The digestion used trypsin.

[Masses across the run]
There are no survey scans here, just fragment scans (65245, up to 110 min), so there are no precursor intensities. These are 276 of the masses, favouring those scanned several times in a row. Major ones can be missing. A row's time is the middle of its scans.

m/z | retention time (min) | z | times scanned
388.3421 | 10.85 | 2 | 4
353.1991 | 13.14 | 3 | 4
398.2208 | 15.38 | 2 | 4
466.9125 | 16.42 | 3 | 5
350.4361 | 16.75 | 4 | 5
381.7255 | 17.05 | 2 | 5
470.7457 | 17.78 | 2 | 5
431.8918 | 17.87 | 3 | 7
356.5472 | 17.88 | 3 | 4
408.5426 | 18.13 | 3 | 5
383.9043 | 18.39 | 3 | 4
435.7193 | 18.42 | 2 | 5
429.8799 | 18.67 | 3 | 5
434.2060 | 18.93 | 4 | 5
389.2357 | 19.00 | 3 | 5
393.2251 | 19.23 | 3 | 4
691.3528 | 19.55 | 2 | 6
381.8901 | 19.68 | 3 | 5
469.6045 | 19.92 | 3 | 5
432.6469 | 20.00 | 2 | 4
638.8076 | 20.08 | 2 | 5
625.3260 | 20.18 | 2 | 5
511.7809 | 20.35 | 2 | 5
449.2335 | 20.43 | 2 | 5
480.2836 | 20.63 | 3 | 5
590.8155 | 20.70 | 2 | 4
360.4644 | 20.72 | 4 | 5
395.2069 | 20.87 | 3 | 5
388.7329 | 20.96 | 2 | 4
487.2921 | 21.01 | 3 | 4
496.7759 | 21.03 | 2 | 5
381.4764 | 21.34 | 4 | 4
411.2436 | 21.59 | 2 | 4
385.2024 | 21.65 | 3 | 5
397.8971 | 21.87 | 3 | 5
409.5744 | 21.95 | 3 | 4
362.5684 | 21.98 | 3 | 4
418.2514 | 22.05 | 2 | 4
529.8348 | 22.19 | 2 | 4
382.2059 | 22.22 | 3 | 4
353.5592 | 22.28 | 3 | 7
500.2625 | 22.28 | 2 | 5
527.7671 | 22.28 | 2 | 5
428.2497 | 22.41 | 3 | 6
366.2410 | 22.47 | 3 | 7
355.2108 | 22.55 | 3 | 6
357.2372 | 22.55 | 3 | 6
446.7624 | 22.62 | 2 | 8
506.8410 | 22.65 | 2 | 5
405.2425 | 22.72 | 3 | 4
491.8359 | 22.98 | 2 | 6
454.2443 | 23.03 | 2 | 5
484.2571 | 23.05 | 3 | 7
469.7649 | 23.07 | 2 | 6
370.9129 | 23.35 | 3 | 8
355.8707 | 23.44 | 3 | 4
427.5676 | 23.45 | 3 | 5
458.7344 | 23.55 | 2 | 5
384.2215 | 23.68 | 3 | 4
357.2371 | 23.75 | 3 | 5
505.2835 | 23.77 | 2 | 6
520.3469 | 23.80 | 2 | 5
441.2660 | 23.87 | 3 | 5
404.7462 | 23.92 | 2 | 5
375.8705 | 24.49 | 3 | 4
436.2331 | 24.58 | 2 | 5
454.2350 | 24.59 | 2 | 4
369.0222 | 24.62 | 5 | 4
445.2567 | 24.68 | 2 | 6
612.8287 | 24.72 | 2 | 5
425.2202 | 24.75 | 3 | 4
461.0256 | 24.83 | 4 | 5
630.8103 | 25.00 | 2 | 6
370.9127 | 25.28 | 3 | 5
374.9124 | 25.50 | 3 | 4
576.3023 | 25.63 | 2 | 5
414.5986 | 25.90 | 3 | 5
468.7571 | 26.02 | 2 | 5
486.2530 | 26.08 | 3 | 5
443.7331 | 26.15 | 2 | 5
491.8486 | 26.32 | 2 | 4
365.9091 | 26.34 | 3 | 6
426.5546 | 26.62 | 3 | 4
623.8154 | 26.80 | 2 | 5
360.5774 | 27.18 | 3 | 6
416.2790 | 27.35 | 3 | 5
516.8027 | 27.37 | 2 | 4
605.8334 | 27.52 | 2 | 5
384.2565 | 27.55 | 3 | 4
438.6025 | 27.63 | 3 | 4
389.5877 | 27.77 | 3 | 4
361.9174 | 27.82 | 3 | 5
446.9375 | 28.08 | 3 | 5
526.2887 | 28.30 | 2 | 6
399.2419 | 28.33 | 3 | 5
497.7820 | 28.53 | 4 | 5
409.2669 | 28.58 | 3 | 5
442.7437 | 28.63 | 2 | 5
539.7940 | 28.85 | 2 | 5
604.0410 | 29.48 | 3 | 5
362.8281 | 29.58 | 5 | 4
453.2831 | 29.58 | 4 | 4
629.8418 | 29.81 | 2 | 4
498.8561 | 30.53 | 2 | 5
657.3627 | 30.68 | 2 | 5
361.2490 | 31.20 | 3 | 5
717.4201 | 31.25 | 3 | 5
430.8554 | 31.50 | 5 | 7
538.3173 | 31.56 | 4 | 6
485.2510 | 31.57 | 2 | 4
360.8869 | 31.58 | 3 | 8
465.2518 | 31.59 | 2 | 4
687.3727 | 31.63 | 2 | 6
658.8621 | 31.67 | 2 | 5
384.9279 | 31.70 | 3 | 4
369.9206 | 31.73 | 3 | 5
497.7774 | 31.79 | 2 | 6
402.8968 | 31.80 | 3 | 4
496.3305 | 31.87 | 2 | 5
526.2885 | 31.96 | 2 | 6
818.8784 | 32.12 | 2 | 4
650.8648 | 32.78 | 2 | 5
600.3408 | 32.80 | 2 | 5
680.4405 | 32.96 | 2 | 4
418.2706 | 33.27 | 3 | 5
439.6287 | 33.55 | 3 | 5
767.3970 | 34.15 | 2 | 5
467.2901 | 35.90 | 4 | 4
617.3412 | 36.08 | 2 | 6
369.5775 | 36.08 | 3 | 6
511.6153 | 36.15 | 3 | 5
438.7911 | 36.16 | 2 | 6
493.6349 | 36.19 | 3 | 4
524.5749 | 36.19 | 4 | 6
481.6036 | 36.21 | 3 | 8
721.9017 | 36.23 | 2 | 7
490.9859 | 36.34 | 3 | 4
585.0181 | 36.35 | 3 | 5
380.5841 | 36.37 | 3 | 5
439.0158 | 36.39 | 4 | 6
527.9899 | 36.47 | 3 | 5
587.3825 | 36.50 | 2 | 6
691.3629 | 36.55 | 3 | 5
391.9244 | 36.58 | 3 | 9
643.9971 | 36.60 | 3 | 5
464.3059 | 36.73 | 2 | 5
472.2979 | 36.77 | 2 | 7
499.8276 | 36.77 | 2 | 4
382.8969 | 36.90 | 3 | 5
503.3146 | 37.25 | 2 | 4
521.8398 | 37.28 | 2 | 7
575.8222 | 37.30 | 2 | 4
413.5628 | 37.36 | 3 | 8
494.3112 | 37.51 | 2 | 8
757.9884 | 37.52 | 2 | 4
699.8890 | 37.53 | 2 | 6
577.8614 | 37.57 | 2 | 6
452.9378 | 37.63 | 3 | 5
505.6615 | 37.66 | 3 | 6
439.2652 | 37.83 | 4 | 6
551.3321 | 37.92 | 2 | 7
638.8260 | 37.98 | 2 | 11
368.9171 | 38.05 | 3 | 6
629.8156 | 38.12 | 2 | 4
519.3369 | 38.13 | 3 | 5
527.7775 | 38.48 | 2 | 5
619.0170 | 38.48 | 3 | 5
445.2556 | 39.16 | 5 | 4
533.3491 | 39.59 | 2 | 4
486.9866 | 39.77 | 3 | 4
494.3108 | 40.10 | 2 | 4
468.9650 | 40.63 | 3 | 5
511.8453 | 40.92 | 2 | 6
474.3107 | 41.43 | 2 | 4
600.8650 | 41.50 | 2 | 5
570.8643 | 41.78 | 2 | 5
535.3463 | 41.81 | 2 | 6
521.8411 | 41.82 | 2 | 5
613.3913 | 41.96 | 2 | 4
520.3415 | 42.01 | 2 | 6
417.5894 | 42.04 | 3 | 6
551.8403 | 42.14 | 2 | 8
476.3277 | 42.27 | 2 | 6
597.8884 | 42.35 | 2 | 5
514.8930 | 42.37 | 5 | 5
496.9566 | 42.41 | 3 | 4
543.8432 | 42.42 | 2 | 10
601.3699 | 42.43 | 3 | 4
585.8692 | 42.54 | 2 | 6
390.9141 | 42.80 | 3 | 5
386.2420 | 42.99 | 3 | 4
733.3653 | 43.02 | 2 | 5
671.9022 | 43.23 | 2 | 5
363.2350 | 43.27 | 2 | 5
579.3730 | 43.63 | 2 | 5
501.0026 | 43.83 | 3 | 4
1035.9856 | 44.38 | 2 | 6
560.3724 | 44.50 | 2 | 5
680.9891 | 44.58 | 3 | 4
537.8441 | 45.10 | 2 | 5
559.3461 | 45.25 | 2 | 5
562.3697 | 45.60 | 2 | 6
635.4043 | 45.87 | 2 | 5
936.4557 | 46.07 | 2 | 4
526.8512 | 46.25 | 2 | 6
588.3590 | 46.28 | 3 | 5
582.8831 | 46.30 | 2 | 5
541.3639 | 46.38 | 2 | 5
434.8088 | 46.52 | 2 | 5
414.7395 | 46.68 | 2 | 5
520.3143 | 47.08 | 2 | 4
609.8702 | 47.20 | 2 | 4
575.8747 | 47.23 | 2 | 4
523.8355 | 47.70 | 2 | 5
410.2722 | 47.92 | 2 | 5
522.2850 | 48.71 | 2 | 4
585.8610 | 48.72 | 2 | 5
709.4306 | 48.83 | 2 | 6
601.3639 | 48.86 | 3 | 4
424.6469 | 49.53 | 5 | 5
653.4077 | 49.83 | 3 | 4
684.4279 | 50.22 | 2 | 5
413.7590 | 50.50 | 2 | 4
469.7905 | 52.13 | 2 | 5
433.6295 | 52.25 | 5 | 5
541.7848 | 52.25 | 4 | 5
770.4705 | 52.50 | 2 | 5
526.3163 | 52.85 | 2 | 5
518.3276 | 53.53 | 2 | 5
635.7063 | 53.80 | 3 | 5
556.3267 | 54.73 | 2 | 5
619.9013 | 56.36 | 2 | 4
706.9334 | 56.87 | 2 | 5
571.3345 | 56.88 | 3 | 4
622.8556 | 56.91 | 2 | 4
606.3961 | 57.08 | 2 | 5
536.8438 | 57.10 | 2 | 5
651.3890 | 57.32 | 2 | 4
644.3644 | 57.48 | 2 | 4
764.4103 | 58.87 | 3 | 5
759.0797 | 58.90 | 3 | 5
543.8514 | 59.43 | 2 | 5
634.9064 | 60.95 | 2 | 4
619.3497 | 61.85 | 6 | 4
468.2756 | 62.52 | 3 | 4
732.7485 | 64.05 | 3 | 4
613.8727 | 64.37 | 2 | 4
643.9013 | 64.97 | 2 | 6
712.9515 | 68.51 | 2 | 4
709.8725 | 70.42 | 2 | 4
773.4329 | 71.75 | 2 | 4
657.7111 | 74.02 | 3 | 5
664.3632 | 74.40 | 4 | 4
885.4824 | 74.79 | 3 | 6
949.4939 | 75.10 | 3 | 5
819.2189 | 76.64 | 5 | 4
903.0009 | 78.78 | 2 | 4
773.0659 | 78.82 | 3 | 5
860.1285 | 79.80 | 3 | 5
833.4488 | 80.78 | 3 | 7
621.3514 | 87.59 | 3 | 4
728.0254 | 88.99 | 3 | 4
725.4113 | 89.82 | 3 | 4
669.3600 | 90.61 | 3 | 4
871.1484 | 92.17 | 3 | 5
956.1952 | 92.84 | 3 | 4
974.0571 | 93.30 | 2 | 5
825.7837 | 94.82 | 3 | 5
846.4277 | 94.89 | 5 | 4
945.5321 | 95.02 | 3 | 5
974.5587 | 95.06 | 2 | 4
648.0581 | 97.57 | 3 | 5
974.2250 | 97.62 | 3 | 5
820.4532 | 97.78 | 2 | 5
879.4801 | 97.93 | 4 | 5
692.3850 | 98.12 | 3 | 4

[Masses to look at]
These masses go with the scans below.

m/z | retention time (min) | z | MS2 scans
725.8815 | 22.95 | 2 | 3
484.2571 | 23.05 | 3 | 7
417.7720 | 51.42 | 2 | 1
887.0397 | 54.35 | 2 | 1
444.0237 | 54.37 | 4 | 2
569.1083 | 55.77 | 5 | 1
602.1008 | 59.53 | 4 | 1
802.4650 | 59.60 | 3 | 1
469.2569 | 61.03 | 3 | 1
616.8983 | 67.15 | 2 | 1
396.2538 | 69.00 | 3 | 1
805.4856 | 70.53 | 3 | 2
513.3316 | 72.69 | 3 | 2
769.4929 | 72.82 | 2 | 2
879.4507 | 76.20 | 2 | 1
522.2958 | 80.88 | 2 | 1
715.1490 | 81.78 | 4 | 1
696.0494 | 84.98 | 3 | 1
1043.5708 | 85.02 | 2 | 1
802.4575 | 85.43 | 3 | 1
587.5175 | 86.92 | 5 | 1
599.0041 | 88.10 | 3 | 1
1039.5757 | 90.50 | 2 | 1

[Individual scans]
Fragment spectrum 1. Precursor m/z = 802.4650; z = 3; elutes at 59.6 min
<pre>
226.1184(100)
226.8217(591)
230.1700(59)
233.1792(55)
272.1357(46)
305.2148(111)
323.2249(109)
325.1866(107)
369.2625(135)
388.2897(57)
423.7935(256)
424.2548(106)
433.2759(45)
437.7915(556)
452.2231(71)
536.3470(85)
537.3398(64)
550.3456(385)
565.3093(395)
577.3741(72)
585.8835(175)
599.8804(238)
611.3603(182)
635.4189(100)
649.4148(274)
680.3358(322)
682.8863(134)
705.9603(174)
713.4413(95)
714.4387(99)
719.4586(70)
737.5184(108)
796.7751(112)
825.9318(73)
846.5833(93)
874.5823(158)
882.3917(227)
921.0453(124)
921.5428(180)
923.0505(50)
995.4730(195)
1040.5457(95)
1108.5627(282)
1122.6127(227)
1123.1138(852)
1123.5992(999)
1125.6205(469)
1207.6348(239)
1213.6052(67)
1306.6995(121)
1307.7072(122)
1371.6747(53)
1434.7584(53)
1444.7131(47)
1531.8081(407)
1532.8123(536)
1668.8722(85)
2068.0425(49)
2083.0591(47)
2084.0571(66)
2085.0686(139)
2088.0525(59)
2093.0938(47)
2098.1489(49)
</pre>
Peak annotations:
mz,ion
452.2231,y3
565.3093,y4
680.3358,y5
882.3917,y7
995.4730,y8
1108.5627,y9
1207.6348,y10
1306.6995,y11
1434.7584,y12
1531.8081,y13
1668.8722,y14
737.5184,b1
369.2625,b1^2
874.5823,b2
437.7915,b2^2
550.3456,b4^2
599.8804,b5^2
649.4148,b6^2
705.9603,b7^2
921.0453,b11^2
272.1357,y2-NH3
825.9318,y14-H2O^2
846.5833,a2
226.1184,int. PQ
325.1866,int. PQV
424.2548,int. PQVV
537.3398,int. PQVVI
305.2148,whole tag
921.5428,b11^2 iso1
1307.7072,y11 iso1
1532.8123,y13 iso1
Proposed peptide: [TMTpro]-K[TMTpro]HPQVVIISDDIYNR (secure, 99%)

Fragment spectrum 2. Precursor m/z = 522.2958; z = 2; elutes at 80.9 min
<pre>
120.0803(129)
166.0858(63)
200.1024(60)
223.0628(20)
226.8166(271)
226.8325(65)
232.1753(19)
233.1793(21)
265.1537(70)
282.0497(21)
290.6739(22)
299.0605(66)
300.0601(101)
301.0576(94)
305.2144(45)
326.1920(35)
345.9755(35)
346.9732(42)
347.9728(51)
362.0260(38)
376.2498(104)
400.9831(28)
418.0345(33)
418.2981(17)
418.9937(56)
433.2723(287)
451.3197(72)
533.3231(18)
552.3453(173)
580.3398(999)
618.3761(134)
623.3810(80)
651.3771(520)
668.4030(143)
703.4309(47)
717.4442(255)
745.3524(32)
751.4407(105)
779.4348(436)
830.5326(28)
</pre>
Peak annotations:
mz,ion
166.0858,y1
265.1537,y2
376.2498,b1
433.2723,b2
580.3398,b3
651.3771,b4
779.4348,b5
552.3453,a3
623.3810,a4
751.4407,a5
200.1024,int. AQ
120.0803,F immonium
305.2144,whole tag
Proposed peptide: [TMTpro]-AGFAQVF (secure, 99%)

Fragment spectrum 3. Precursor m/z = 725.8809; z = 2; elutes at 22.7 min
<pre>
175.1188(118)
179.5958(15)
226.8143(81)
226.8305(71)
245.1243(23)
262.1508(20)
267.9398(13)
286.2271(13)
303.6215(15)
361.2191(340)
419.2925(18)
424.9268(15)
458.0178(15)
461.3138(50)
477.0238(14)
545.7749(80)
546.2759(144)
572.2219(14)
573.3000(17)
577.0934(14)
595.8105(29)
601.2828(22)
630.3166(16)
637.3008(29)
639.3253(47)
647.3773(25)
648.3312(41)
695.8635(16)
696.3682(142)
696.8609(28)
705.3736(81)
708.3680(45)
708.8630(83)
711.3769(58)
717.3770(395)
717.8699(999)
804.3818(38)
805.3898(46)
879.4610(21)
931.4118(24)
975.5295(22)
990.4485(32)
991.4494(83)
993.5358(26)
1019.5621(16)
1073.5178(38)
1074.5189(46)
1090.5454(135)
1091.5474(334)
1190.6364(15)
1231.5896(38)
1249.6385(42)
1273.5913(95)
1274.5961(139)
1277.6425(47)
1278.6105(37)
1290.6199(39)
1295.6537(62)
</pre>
Peak annotations:
mz,ion
175.1188,y1
262.1508,y2
361.2191,y3
573.3000,y5
630.3166,y6
804.3818,y8
990.4485,y10
461.3138,b1
647.3773,b3
975.5295,b7
1090.5454,b8
545.7749,b8^2
245.1243,y2-NH3
1073.5178,b8-NH3
717.3770,precursor-NH3^2
1074.5189,b8-NH3 iso1
Proposed peptide: [TMTpro]-RGESSGPDVSR (secure, 99%)

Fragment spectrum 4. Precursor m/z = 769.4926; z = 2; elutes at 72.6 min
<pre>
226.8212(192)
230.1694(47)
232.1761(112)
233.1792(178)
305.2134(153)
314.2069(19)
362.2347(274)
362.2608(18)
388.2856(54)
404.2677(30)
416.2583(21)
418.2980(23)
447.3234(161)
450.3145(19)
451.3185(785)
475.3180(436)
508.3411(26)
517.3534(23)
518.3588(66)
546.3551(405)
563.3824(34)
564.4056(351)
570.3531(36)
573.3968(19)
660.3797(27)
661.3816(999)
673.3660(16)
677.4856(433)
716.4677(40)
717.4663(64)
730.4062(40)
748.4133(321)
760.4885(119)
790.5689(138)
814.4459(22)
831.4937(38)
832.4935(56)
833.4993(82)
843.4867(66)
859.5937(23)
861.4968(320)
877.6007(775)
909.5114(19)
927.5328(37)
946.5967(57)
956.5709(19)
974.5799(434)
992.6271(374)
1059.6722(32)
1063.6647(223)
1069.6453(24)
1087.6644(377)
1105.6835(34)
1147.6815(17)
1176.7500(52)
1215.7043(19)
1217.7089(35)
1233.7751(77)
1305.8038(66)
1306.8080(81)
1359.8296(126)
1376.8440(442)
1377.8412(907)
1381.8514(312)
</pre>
Peak annotations:
mz,ion
451.3185,y1
564.4056,y2
677.4856,y3
790.5689,y4
877.6007,y5
992.6271,y6
1063.6647,y7
1176.7500,y8
362.2347,b1
475.3180,b2
546.3551,b3
661.3816,b4
748.4133,b5
861.4968,b6
974.5799,b7
1087.6644,b8
859.5937,y5-H2O
730.4062,b5-H2O
843.4867,b6-H2O
956.5709,b7-H2O
1069.6453,b8-H2O
447.3234,a2
518.3588,a3
833.4993,a6
1059.6722,a8
760.4885,precursor-H2O^2
314.2069,int. SIL
305.2134,whole tag
Proposed peptide: [TMTpro]-GIAN[Deamidated]SILIK[TMTpro] (secure, 99%)

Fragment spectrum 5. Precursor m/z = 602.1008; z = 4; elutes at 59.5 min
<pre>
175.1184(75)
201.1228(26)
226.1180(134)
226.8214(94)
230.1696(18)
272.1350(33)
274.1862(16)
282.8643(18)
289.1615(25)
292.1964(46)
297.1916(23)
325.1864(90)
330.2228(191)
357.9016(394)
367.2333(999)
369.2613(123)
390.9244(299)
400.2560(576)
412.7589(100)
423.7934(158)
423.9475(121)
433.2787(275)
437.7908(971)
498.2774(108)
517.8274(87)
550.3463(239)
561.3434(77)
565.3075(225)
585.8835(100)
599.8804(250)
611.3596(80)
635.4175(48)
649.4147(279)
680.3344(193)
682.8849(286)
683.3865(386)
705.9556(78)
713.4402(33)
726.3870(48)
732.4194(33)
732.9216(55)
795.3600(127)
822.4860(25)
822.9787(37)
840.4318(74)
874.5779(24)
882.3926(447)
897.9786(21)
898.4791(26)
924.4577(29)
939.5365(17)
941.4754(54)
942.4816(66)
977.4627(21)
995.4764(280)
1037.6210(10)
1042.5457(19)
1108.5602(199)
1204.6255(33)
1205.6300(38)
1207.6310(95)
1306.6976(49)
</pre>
The same neutral mass as scan 1, at another charge and at about the same time. The peaks in common include that scan's b7^2, y4, y5, y7, y8, y9, y10 and y11.
Peak annotations:
mz,ion
175.1184,y1
289.1615,y2
565.3075,y4
680.3344,y5
795.3600,y6
882.3926,y7
995.4764,y8
1108.5602,y9
1207.6310,y10
1306.6976,y11
369.2613,b1^2
874.5779,b2
437.7908,b2^2
292.1964,b2^3
550.3463,b4^2
367.2333,b4^3
599.8804,b5^2
400.2560,b5^3
649.4147,b6^2
433.2787,b6^3
705.9556,b7^2
272.1350,y2-NH3
977.4627,y8-H2O
201.1228,int. IS
226.1180,int. PQ
325.1864,int. PQV
Proposed peptide: [TMTpro]-K[TMTpro]HPQVVIISDDIYNR (secure, 99%)

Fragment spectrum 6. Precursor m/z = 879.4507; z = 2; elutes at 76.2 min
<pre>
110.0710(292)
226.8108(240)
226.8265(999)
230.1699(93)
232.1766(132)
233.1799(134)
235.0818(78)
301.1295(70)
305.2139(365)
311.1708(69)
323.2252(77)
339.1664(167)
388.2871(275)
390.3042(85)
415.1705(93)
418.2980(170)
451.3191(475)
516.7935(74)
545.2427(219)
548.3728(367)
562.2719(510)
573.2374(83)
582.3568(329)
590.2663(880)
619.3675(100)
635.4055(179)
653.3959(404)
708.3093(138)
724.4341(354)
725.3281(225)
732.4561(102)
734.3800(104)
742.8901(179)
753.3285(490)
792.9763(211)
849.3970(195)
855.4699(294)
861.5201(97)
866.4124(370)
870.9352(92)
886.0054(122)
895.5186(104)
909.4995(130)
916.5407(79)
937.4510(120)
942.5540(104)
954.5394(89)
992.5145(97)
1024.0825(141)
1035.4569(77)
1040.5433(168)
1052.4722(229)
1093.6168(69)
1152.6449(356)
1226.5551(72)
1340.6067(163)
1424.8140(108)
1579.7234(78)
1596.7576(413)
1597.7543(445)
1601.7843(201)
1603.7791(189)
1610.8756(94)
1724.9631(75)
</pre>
Peak annotations:
mz,ion
849.3970,y7
1226.5551,y10
1340.6067,y11
418.2980,b1
909.4995,b5
1040.5433,b6
390.3042,a1
870.9352,precursor-NH3^2
305.2139,whole tag
Proposed peptide: [TMTpro]-INTFEMPFNGQR (probable, 90%)

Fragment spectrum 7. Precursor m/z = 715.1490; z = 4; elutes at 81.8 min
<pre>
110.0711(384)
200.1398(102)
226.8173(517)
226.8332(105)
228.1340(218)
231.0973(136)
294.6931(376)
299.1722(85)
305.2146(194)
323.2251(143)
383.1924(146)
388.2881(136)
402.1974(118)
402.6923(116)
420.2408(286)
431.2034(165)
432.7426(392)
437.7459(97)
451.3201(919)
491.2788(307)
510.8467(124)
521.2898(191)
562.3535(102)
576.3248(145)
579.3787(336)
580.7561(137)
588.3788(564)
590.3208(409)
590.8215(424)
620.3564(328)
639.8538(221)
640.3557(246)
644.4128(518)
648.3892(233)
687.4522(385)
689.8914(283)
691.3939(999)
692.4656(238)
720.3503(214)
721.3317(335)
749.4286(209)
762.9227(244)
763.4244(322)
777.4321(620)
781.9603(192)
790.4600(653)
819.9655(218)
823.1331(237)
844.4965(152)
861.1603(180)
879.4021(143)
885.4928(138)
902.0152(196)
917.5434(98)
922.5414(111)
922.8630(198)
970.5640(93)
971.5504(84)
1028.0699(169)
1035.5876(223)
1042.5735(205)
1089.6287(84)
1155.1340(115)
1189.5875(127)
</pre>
Peak annotations:
mz,ion
451.3201,y1
588.3788,y2
294.6931,y2^2
687.4522,y3
917.5434,y5
1089.6287,y7
648.3892,b3
777.4321,b4
1042.5735,b7
590.3208,b8^2
639.8538,b9^2
762.9227,b11^2
110.0711,H immonium
305.2146,whole tag
590.8215,b8^2 iso1
640.3557,b9^2 iso1
763.4244,b11^2 iso1
Proposed peptide: [TMTpro]-TLEEPPAHVVFIMATTEVHK[TMTpro] (secure, 99%)

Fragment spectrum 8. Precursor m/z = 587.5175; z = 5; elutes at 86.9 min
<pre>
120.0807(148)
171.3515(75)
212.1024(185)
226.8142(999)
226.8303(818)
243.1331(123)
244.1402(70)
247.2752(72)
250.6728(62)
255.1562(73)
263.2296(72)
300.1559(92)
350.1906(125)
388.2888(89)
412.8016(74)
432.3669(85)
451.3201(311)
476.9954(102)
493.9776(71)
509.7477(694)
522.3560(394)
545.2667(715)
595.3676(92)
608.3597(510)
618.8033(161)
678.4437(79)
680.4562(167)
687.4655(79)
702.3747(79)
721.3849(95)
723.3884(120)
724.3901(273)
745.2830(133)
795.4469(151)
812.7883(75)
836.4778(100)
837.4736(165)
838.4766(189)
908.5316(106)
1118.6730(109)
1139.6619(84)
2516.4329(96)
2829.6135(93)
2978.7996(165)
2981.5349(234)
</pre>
Peak annotations:
mz,ion
595.3676,y5
795.4469,y7
908.5316,y8
1118.6730,y10
608.3597,y11^2
350.1906,b4^2
509.7477,b7^2
545.2667,b8^2
618.8033,b9^2
120.0807,F immonium
Proposed peptide: [TMTpro]-AHADGFDAFASPNLPPLLEAGIHIR (probable, 90%)

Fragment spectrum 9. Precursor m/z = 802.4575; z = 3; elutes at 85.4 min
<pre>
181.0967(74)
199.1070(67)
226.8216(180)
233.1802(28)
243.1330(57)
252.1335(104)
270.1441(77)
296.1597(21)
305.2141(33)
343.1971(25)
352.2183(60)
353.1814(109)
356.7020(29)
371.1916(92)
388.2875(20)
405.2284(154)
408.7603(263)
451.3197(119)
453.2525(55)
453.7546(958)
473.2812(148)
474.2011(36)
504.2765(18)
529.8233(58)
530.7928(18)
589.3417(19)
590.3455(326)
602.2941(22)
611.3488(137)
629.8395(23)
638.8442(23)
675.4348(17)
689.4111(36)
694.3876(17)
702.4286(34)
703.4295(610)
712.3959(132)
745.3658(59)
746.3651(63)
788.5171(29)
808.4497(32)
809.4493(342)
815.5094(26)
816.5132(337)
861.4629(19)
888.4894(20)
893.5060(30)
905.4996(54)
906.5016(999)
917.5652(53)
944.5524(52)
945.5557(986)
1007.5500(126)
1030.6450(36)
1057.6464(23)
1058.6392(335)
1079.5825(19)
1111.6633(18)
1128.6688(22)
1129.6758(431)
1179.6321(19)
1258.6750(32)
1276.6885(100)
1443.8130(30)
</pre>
Peak annotations:
mz,ion
451.3197,y1
611.3488,y2
712.3959,y3
356.7020,y3^2
809.4493,y4
405.2284,y4^2
906.5016,y5
453.7546,y5^2
1007.5500,y6
504.2765,y6^2
1179.6321,y8
1276.6885,y9
638.8442,y9^2
590.3455,b3
703.4295,b4
816.5132,b5
945.5557,b6
1058.6392,b7
1129.6758,b8
694.3876,y3-H2O
888.4894,y5-H2O
530.7928,y7-H2O^2
1258.6750,y9-H2O
629.8395,y9-H2O^2
1111.6633,b8-H2O
675.4348,a4
788.5171,a5
917.5652,a6
1030.6450,a7
181.0967,int. PT-H2O
199.1070,int. PT
243.1330,int. LE
252.1335,int. APT-H2O
270.1441,int. APT
296.1597,int. TPP
371.1916,int. PTAT
305.2141,whole tag
Proposed peptide: [TMTpro]-GLDLLEIAPTATPPTC[Carbamidomethyl]K[TMTpro] (secure, 99%)

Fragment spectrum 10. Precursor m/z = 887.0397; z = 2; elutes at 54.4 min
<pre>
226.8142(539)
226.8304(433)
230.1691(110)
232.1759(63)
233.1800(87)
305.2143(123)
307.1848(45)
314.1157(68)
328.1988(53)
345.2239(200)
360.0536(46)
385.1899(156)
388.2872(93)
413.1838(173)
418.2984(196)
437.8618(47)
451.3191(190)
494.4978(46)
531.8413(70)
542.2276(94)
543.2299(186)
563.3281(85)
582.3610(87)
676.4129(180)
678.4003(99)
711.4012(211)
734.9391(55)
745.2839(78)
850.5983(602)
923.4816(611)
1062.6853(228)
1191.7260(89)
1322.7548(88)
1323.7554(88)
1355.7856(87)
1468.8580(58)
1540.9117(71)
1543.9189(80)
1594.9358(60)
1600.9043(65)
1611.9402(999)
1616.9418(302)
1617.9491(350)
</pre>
Peak annotations:
mz,ion
451.3191,y1
582.3610,y2
711.4012,y3
923.4816,y5
1355.7856,y6
678.4003,y6^2
418.2984,b1
850.5983,b2
1062.6853,b4
531.8413,b4^2
1191.7260,b5
1322.7548,b6
305.2143,whole tag
1323.7554,b6 iso1
Proposed peptide: [TMTpro]-LK[TMTpro]PDEMK[TMTpro] (secure, 99%)

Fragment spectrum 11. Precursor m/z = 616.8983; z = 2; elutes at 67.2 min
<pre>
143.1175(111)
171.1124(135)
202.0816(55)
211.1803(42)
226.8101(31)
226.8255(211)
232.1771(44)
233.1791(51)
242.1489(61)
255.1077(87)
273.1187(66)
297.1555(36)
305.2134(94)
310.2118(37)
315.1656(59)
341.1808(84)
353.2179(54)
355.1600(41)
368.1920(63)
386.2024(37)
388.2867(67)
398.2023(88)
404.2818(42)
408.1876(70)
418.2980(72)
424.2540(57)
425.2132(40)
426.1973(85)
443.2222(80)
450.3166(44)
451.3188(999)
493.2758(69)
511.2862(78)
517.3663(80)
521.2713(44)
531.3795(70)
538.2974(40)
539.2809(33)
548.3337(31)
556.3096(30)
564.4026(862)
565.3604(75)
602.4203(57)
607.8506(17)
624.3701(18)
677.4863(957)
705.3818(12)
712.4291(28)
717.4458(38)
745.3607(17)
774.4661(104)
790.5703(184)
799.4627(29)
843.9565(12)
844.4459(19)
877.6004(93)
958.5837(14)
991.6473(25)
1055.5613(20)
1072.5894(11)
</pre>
Relative to scan 4, the neutral mass is about 305.19 Da lighter. The peaks in common include that scan's y1, y2, y3, y4 and y5. Moved by the same mass: that scan's b5 to 443.2222, b6 to 556.3096.
Peak annotations:
mz,ion
451.3188,y1
564.4026,y2
677.4863,y3
790.5703,y4
877.6004,y5
991.6473,y6
171.1124,b2
242.1489,b3
443.2222,b5
556.3096,b6
425.2132,b5-H2O
426.1973,b5-NH3
538.2974,b6-H2O
539.2809,b6-NH3
143.1175,a2
202.0816,int. NS
255.1077,int. ANS-H2O
273.1187,int. ANS
297.1555,int. NSI-H2O
315.1656,int. NSI
386.2024,int. IANS
305.2134,whole tag
Proposed peptide: GIANSILIK[TMTpro] (secure, 99%)

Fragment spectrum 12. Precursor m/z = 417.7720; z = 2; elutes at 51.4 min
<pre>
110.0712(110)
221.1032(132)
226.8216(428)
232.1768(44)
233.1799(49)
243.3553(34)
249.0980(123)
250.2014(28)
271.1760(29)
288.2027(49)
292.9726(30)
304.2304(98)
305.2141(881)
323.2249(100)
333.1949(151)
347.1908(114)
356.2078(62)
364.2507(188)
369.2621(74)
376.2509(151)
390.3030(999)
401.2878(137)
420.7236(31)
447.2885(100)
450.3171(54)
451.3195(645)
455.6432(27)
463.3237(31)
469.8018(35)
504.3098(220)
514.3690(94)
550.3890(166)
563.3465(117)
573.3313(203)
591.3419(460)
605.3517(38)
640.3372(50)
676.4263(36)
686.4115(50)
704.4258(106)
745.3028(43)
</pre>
Peak annotations: none made
Proposed peptide: no confident match

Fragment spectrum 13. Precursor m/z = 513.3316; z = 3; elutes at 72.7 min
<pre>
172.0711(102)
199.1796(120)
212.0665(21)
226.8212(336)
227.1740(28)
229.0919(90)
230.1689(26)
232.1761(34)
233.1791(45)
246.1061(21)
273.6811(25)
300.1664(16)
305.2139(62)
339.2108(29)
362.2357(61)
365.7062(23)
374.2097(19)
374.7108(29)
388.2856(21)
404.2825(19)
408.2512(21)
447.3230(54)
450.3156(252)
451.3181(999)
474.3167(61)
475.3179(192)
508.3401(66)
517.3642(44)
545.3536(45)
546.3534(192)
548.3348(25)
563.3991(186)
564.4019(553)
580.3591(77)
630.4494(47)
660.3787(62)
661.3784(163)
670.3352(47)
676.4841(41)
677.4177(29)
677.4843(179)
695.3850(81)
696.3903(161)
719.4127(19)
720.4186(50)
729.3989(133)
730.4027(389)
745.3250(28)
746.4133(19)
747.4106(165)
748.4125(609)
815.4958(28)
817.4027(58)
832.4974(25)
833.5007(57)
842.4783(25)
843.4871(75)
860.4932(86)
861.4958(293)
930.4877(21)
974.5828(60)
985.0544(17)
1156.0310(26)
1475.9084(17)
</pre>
The same neutral mass as scan 4, in a different charge state and at about the same time. The peaks in common include that scan's b3, b4, b5, b6, b7, y1, y2 and y3.
Peak annotations:
mz,ion
451.3181,y1
564.4019,y2
677.4843,y3
362.2357,b1
475.3179,b2
546.3534,b3
661.3784,b4
748.4125,b5
861.4958,b6
974.5828,b7
580.3591,y8-NH3^2
730.4027,b5-H2O
843.4871,b6-H2O
447.3230,a2
720.4186,a5
833.5007,a6
199.1796,int. IL-CO
227.1740,int. IL
305.2139,whole tag
Proposed peptide: [TMTpro]-GIAN[Deamidated]SILIK[TMTpro] (secure, 99%)

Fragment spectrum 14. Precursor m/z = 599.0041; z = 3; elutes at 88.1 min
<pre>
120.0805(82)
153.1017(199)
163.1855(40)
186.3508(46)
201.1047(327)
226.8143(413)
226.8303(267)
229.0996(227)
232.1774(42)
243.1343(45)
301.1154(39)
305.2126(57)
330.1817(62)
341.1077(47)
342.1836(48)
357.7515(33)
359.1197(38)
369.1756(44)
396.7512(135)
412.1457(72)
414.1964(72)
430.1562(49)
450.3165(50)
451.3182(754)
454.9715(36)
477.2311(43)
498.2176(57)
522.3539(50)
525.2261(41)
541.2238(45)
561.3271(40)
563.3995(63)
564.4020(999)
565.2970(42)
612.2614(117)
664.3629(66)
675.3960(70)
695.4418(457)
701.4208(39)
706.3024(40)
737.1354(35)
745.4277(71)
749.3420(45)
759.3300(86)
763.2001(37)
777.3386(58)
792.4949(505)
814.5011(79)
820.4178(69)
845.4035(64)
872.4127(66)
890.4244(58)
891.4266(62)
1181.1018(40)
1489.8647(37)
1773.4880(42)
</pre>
Peak annotations:
mz,ion
451.3182,y1
564.4020,y2
695.4418,y3
792.4949,y4
396.7512,y4^2
477.2311,b4
706.3024,b7
777.3386,b8
890.4244,b9
330.1817,b3-H2O
759.3300,b8-H2O
872.4127,b9-H2O
749.3420,a8
201.1047,int. PM-CO
229.0996,int. PM
243.1343,int. LE
301.1154,int. GGDA
342.1836,int. IPM
359.1197,int. EGGD
120.0805,F immonium
305.2126,whole tag
891.4266,b9 iso1
Proposed peptide: FSLEGGDALIPMLK[TMTpro] (secure, 99%)

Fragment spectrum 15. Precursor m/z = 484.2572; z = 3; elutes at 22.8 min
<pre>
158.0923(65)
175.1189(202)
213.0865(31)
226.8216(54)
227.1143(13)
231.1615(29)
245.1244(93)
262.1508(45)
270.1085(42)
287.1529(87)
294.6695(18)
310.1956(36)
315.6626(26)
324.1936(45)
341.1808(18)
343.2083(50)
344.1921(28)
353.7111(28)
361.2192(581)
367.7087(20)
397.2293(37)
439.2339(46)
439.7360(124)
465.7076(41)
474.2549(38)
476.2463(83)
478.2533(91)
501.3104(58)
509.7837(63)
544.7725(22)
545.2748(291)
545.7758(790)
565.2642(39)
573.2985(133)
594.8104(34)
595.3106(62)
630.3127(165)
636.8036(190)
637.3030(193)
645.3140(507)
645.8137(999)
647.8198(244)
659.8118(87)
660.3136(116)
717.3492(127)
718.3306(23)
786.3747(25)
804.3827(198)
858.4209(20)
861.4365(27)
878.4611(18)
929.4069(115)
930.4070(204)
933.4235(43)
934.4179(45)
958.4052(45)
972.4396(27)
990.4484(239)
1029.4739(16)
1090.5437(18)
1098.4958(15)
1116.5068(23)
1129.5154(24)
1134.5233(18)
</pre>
Same neutral mass as scan 3, at another charge and at about the same time. Shared peaks include scan 3's b8, b8^2, y1, y2, y3, y5, y8 and y10.
Peak annotations:
mz,ion
175.1189,y1
262.1508,y2
361.2192,y3
476.2463,y4
573.2985,y5
287.1529,y5^2
315.6626,y6^2
717.3492,y7
804.3827,y8
933.4235,y9
990.4484,y10
231.1615,b1^2
324.1936,b3^2
367.7087,b4^2
878.4611,b6
439.7360,b6^2
1090.5437,b8
545.7758,b8^2
595.3106,b9^2
158.0923,y1-NH3
245.1244,y2-NH3
343.2083,y3-H2O
344.1921,y3-NH3
786.3747,y8-H2O
972.4396,y10-H2O
501.3104,b2-NH3
861.4365,b6-NH3
478.2533,precursor-H2O^3
213.0865,int. PD
270.1085,int. GPD
Proposed peptide: [TMTpro]-RGESSGPDVSR (secure, 99%)

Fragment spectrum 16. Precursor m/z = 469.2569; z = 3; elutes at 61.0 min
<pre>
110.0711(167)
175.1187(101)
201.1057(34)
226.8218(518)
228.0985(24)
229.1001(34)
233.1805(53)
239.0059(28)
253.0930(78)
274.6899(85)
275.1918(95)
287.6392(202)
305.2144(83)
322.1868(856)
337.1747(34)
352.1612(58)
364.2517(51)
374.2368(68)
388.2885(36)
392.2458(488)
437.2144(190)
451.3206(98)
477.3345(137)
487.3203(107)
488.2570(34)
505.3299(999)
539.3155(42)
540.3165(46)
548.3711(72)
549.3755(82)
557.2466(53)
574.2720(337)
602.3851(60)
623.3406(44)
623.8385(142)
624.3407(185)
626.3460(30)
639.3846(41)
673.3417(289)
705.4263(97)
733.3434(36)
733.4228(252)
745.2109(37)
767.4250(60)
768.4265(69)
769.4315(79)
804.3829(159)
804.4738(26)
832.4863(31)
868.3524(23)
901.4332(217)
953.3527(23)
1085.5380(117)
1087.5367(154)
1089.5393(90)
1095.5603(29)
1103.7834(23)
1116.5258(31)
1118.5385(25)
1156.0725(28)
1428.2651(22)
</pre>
Peak annotations:
mz,ion
175.1187,y1
322.1868,y2
437.2144,y3
574.2720,y4
287.6392,y4^2
673.3417,y5
337.1747,y5^2
804.3829,y6
901.4332,y7
392.2458,b1
505.3299,b2
602.3851,b3
733.4228,b4
832.4863,b5
557.2466,y4-NH3
487.3203,b2-H2O
364.2517,a1
477.3345,a2
705.4263,a4
201.1057,int. PM-CO
229.1001,int. PM
253.0930,int. HD
352.1612,int. VHD
110.0711,H immonium
305.2144,whole tag
Proposed peptide: [TMTpro]-SLPMVHDFR (secure, 99%)

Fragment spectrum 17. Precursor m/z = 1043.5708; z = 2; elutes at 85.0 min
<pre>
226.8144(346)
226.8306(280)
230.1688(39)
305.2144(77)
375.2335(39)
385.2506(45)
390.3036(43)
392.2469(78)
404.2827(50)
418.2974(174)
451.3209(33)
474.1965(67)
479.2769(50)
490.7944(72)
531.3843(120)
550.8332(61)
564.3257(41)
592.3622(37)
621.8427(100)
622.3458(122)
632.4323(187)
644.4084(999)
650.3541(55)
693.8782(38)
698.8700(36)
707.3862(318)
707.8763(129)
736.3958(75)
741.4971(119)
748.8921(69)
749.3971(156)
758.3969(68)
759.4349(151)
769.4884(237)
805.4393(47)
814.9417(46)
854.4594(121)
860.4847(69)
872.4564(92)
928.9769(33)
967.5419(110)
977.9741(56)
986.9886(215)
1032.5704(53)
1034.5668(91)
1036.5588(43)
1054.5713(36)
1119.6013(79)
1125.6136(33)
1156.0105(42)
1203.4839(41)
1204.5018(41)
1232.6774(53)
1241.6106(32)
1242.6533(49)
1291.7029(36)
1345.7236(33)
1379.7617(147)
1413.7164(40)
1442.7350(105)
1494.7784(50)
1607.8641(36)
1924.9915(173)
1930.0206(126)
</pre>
Peak annotations:
mz,ion
375.2335,y3
644.4084,y6
759.4349,y7
860.4847,y8
1032.5704,y10
1119.6013,y11
1232.6774,y12
1379.7617,y13
1494.7784,y14
1607.8641,y15
392.2469,b1
479.2769,b2
592.3622,b3
707.3862,b4
854.4594,b5
967.5419,b6
1054.5713,b7
1125.6136,b8
1442.7350,b11
1036.5588,b7-H2O
1034.5668,precursor-H2O^2
305.2144,whole tag
Proposed peptide: [TMTpro]-SSLDFLSATTN[Deamidated]GLVLSR (secure, 99%)

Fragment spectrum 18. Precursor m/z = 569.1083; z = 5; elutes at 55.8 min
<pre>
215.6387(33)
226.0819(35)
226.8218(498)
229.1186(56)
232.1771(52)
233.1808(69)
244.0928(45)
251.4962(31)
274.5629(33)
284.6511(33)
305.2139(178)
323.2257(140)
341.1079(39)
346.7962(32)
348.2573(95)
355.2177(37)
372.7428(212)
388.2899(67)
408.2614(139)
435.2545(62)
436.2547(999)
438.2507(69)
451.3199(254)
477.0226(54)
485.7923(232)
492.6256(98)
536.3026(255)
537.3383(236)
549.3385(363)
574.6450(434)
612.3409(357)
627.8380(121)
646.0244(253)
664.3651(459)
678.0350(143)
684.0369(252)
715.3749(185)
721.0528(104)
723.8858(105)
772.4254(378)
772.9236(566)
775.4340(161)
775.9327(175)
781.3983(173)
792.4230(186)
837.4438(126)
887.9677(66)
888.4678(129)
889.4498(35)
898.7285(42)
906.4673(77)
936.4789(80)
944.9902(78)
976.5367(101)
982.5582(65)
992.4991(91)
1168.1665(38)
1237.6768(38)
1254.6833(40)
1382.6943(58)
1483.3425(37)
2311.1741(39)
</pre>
Peak annotations: none made
Proposed peptide: no confident match

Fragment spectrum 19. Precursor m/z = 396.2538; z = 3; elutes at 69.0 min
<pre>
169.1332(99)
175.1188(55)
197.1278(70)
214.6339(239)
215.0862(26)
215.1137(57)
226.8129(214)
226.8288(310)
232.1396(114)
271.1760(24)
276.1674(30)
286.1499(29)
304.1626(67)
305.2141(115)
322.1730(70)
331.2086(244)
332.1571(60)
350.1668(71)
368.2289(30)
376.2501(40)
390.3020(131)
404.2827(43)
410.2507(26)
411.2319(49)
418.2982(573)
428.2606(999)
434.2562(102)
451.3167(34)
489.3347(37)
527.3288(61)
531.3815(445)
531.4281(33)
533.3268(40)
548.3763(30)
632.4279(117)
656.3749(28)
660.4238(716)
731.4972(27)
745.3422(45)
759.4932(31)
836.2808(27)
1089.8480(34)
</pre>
Peak annotations:
mz,ion
175.1188,y1
232.1396,y2
331.2086,y3
428.2606,y4
214.6339,y4^2
527.3288,y5
656.3749,y6
418.2982,b1
531.3815,b2
660.4238,b3
759.4932,b4
215.1137,y2-NH3
410.2507,y4-H2O
411.2319,y4-NH3
390.3020,a1
632.4279,a3
731.4972,a4
169.1332,int. VP-CO
197.1278,int. VP
305.2141,whole tag
Proposed peptide: [TMTpro]-ILEVPVGR (secure, 99%)

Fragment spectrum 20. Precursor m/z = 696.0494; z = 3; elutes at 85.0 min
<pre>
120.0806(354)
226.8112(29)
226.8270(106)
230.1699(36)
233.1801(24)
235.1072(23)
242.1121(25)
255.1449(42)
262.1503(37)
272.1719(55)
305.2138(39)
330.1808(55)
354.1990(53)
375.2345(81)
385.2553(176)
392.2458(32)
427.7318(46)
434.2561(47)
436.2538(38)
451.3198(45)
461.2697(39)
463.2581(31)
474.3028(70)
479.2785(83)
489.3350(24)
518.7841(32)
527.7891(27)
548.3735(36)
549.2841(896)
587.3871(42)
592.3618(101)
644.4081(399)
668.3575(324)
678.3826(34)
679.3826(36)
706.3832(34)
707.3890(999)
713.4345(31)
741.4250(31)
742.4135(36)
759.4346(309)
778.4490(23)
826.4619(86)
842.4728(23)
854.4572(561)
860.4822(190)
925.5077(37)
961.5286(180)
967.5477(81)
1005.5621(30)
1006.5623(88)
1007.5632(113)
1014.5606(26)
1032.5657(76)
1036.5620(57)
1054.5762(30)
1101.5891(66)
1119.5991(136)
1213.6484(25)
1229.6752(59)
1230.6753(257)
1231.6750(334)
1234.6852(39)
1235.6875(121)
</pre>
The same neutral mass as scan 17, at another charge and at about the same time. The peaks in common include that scan's b6, b7, y3, y6, y7, y8, y10 and y11.
Peak annotations:
mz,ion
262.1503,y2
375.2345,y3
474.3028,y4
587.3871,y5
644.4081,y6
759.4346,y7
860.4822,y8
961.5286,y9
1032.5657,y10
1119.5991,y11
392.2458,b1
479.2785,b2
592.3618,b3
707.3890,b4
854.4572,b5
967.5477,b6
1054.5762,b7
741.4250,y7-H2O
742.4135,y7-NH3
842.4728,y8-H2O
1014.5606,y10-H2O
1101.5891,y11-H2O
461.2697,b2-H2O
1036.5620,b7-H2O
826.4619,a5
120.0806,F immonium
305.2138,whole tag
Proposed peptide: [TMTpro]-SSLDFLSATTN[Deamidated]GLVLSR (secure, 99%)

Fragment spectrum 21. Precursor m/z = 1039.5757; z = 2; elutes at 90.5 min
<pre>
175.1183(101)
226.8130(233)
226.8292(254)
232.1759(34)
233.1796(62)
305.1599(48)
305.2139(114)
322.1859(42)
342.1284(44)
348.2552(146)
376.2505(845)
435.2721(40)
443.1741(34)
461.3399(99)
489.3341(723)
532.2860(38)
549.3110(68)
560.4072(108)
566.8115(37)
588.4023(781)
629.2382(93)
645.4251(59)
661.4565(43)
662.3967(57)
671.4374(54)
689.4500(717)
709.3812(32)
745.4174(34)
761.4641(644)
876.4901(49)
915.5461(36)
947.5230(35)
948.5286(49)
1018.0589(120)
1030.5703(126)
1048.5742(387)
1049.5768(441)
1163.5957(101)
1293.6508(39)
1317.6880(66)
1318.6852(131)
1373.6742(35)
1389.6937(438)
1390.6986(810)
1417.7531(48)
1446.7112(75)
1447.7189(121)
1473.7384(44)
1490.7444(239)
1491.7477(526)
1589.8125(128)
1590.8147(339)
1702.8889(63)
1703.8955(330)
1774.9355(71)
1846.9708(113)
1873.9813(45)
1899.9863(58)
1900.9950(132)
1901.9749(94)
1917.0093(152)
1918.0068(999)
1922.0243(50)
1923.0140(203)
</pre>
Peak annotations:
mz,ion
175.1183,y1
322.1859,y2
435.2721,y3
549.3110,y4
662.3967,y5
761.4641,y6
876.4901,y7
947.5230,y8
1048.5742,y9
1163.5957,y10
1389.6937,y12
1490.7444,y13
1589.8125,y14
1702.8889,y15
376.2505,b1
489.3341,b2
588.4023,b3
689.4500,b4
915.5461,b6
1030.5703,b7
1317.6880,b10
305.1599,y2-NH3
532.2860,y4-NH3
671.4374,b4-H2O
348.2552,a1
461.3399,a2
560.4072,a3
661.4565,a4
342.1284,int. PED
443.1741,int. TPED
629.2382,int. PEDTAD
305.2139,whole tag
1049.5768,y9 iso1
Proposed peptide: [TMTpro]-ALVTPEDTADVLNIFR (secure, 99%)

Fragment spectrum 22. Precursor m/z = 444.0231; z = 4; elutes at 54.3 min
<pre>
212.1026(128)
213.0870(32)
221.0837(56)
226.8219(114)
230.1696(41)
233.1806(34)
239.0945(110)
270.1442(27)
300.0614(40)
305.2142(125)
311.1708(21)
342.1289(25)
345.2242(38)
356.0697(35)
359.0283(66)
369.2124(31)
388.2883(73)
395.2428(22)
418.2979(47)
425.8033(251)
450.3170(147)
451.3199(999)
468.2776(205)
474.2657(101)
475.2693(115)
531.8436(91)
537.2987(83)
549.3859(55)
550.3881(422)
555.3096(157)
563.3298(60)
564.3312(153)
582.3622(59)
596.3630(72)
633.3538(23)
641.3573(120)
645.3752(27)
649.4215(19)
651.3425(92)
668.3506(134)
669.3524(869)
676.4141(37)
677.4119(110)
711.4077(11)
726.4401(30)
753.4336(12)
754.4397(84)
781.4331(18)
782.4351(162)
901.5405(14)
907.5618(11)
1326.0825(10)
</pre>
Same neutral mass as scan 10, in a different charge state and at about the same time. Recurring here: scan 10's b1, b4^2, y1, y2 and y3.
Peak annotations:
mz,ion
451.3199,y1
582.3622,y2
711.4077,y3
418.2979,b1
425.8033,b2^2
531.8436,b4^2
596.3630,b5^2
342.1289,int. PDE
305.2142,whole tag
Proposed peptide: [TMTpro]-LK[TMTpro]PDEMK[TMTpro] (secure, 98%)

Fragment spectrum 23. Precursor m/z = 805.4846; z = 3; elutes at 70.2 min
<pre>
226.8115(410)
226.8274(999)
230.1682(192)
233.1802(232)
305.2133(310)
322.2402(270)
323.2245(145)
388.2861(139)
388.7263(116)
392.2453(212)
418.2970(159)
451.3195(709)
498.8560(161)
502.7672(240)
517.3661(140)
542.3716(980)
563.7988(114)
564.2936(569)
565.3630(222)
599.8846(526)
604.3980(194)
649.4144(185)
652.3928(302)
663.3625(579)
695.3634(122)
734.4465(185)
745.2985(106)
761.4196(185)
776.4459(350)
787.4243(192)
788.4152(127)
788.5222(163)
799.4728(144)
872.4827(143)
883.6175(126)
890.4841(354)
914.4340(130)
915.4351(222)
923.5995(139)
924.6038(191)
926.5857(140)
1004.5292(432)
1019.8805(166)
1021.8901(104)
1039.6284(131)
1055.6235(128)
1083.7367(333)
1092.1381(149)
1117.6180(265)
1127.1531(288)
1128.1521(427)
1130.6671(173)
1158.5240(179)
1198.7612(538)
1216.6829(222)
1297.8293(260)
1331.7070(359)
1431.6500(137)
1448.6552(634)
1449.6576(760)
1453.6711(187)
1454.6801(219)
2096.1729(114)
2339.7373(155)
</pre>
Peak annotations:
mz,ion
451.3195,y1
883.6175,y2
498.8560,y3^2
1083.7367,y4
542.3716,y4^2
1198.7612,y5
599.8846,y5^2
1297.8293,y6
649.4144,y6^2
392.2453,b1
564.2936,b3
663.3625,b4
776.4459,b5
890.4841,b6
1004.5292,b7
1117.6180,b8
1216.6829,b9
1331.7070,b10
872.4827,b6-H2O
799.4728,precursor-H2O^3
305.2133,whole tag
Proposed peptide: [TMTpro]-SGDVLNNIVN[Deamidated]SIK[TMTpro]K[TMTpro] (secure, 99%)

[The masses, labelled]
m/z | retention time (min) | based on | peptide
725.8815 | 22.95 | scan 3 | [TMTpro]-RGESSGPDVSR
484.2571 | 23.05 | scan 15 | [TMTpro]-RGESSGPDVSR
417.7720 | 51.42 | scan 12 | unknown
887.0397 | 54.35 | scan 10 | [TMTpro]-LK[TMTpro]PDEMK[TMTpro]
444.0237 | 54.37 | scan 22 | [TMTpro]-LK[TMTpro]PDEMK[TMTpro]
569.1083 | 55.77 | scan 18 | unknown
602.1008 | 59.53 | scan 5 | [TMTpro]-K[TMTpro]HPQVVIISDDIYNR
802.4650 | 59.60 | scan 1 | [TMTpro]-K[TMTpro]HPQVVIISDDIYNR
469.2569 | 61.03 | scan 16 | [TMTpro]-SLPMVHDFR
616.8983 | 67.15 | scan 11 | GIANSILIK[TMTpro]
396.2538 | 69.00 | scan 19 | [TMTpro]-ILEVPVGR
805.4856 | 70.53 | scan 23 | [TMTpro]-SGDVLNNIVN[Deamidated]SIK[TMTpro]K[TMTpro]
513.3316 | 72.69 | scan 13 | [TMTpro]-GIAN[Deamidated]SILIK[TMTpro]
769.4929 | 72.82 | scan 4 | [TMTpro]-GIAN[Deamidated]SILIK[TMTpro]
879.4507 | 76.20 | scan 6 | [TMTpro]-INTFEMPFNGQR
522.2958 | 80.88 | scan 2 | [TMTpro]-AGFAQVF
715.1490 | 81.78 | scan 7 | [TMTpro]-TLEEPPAHVVFIMATTEVHK[TMTpro]
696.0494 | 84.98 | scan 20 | [TMTpro]-SSLDFLSATTN[Deamidated]GLVLSR
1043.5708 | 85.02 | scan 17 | [TMTpro]-SSLDFLSATTN[Deamidated]GLVLSR
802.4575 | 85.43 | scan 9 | [TMTpro]-GLDLLEIAPTATPPTC[Carbamidomethyl]K[TMTpro]
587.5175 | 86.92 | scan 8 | [TMTpro]-AHADGFDAFASPNLPPLLEAGIHIR
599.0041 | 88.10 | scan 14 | FSLEGGDALIPMLK[TMTpro]
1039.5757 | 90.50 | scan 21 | [TMTpro]-ALVTPEDTADVLNIFR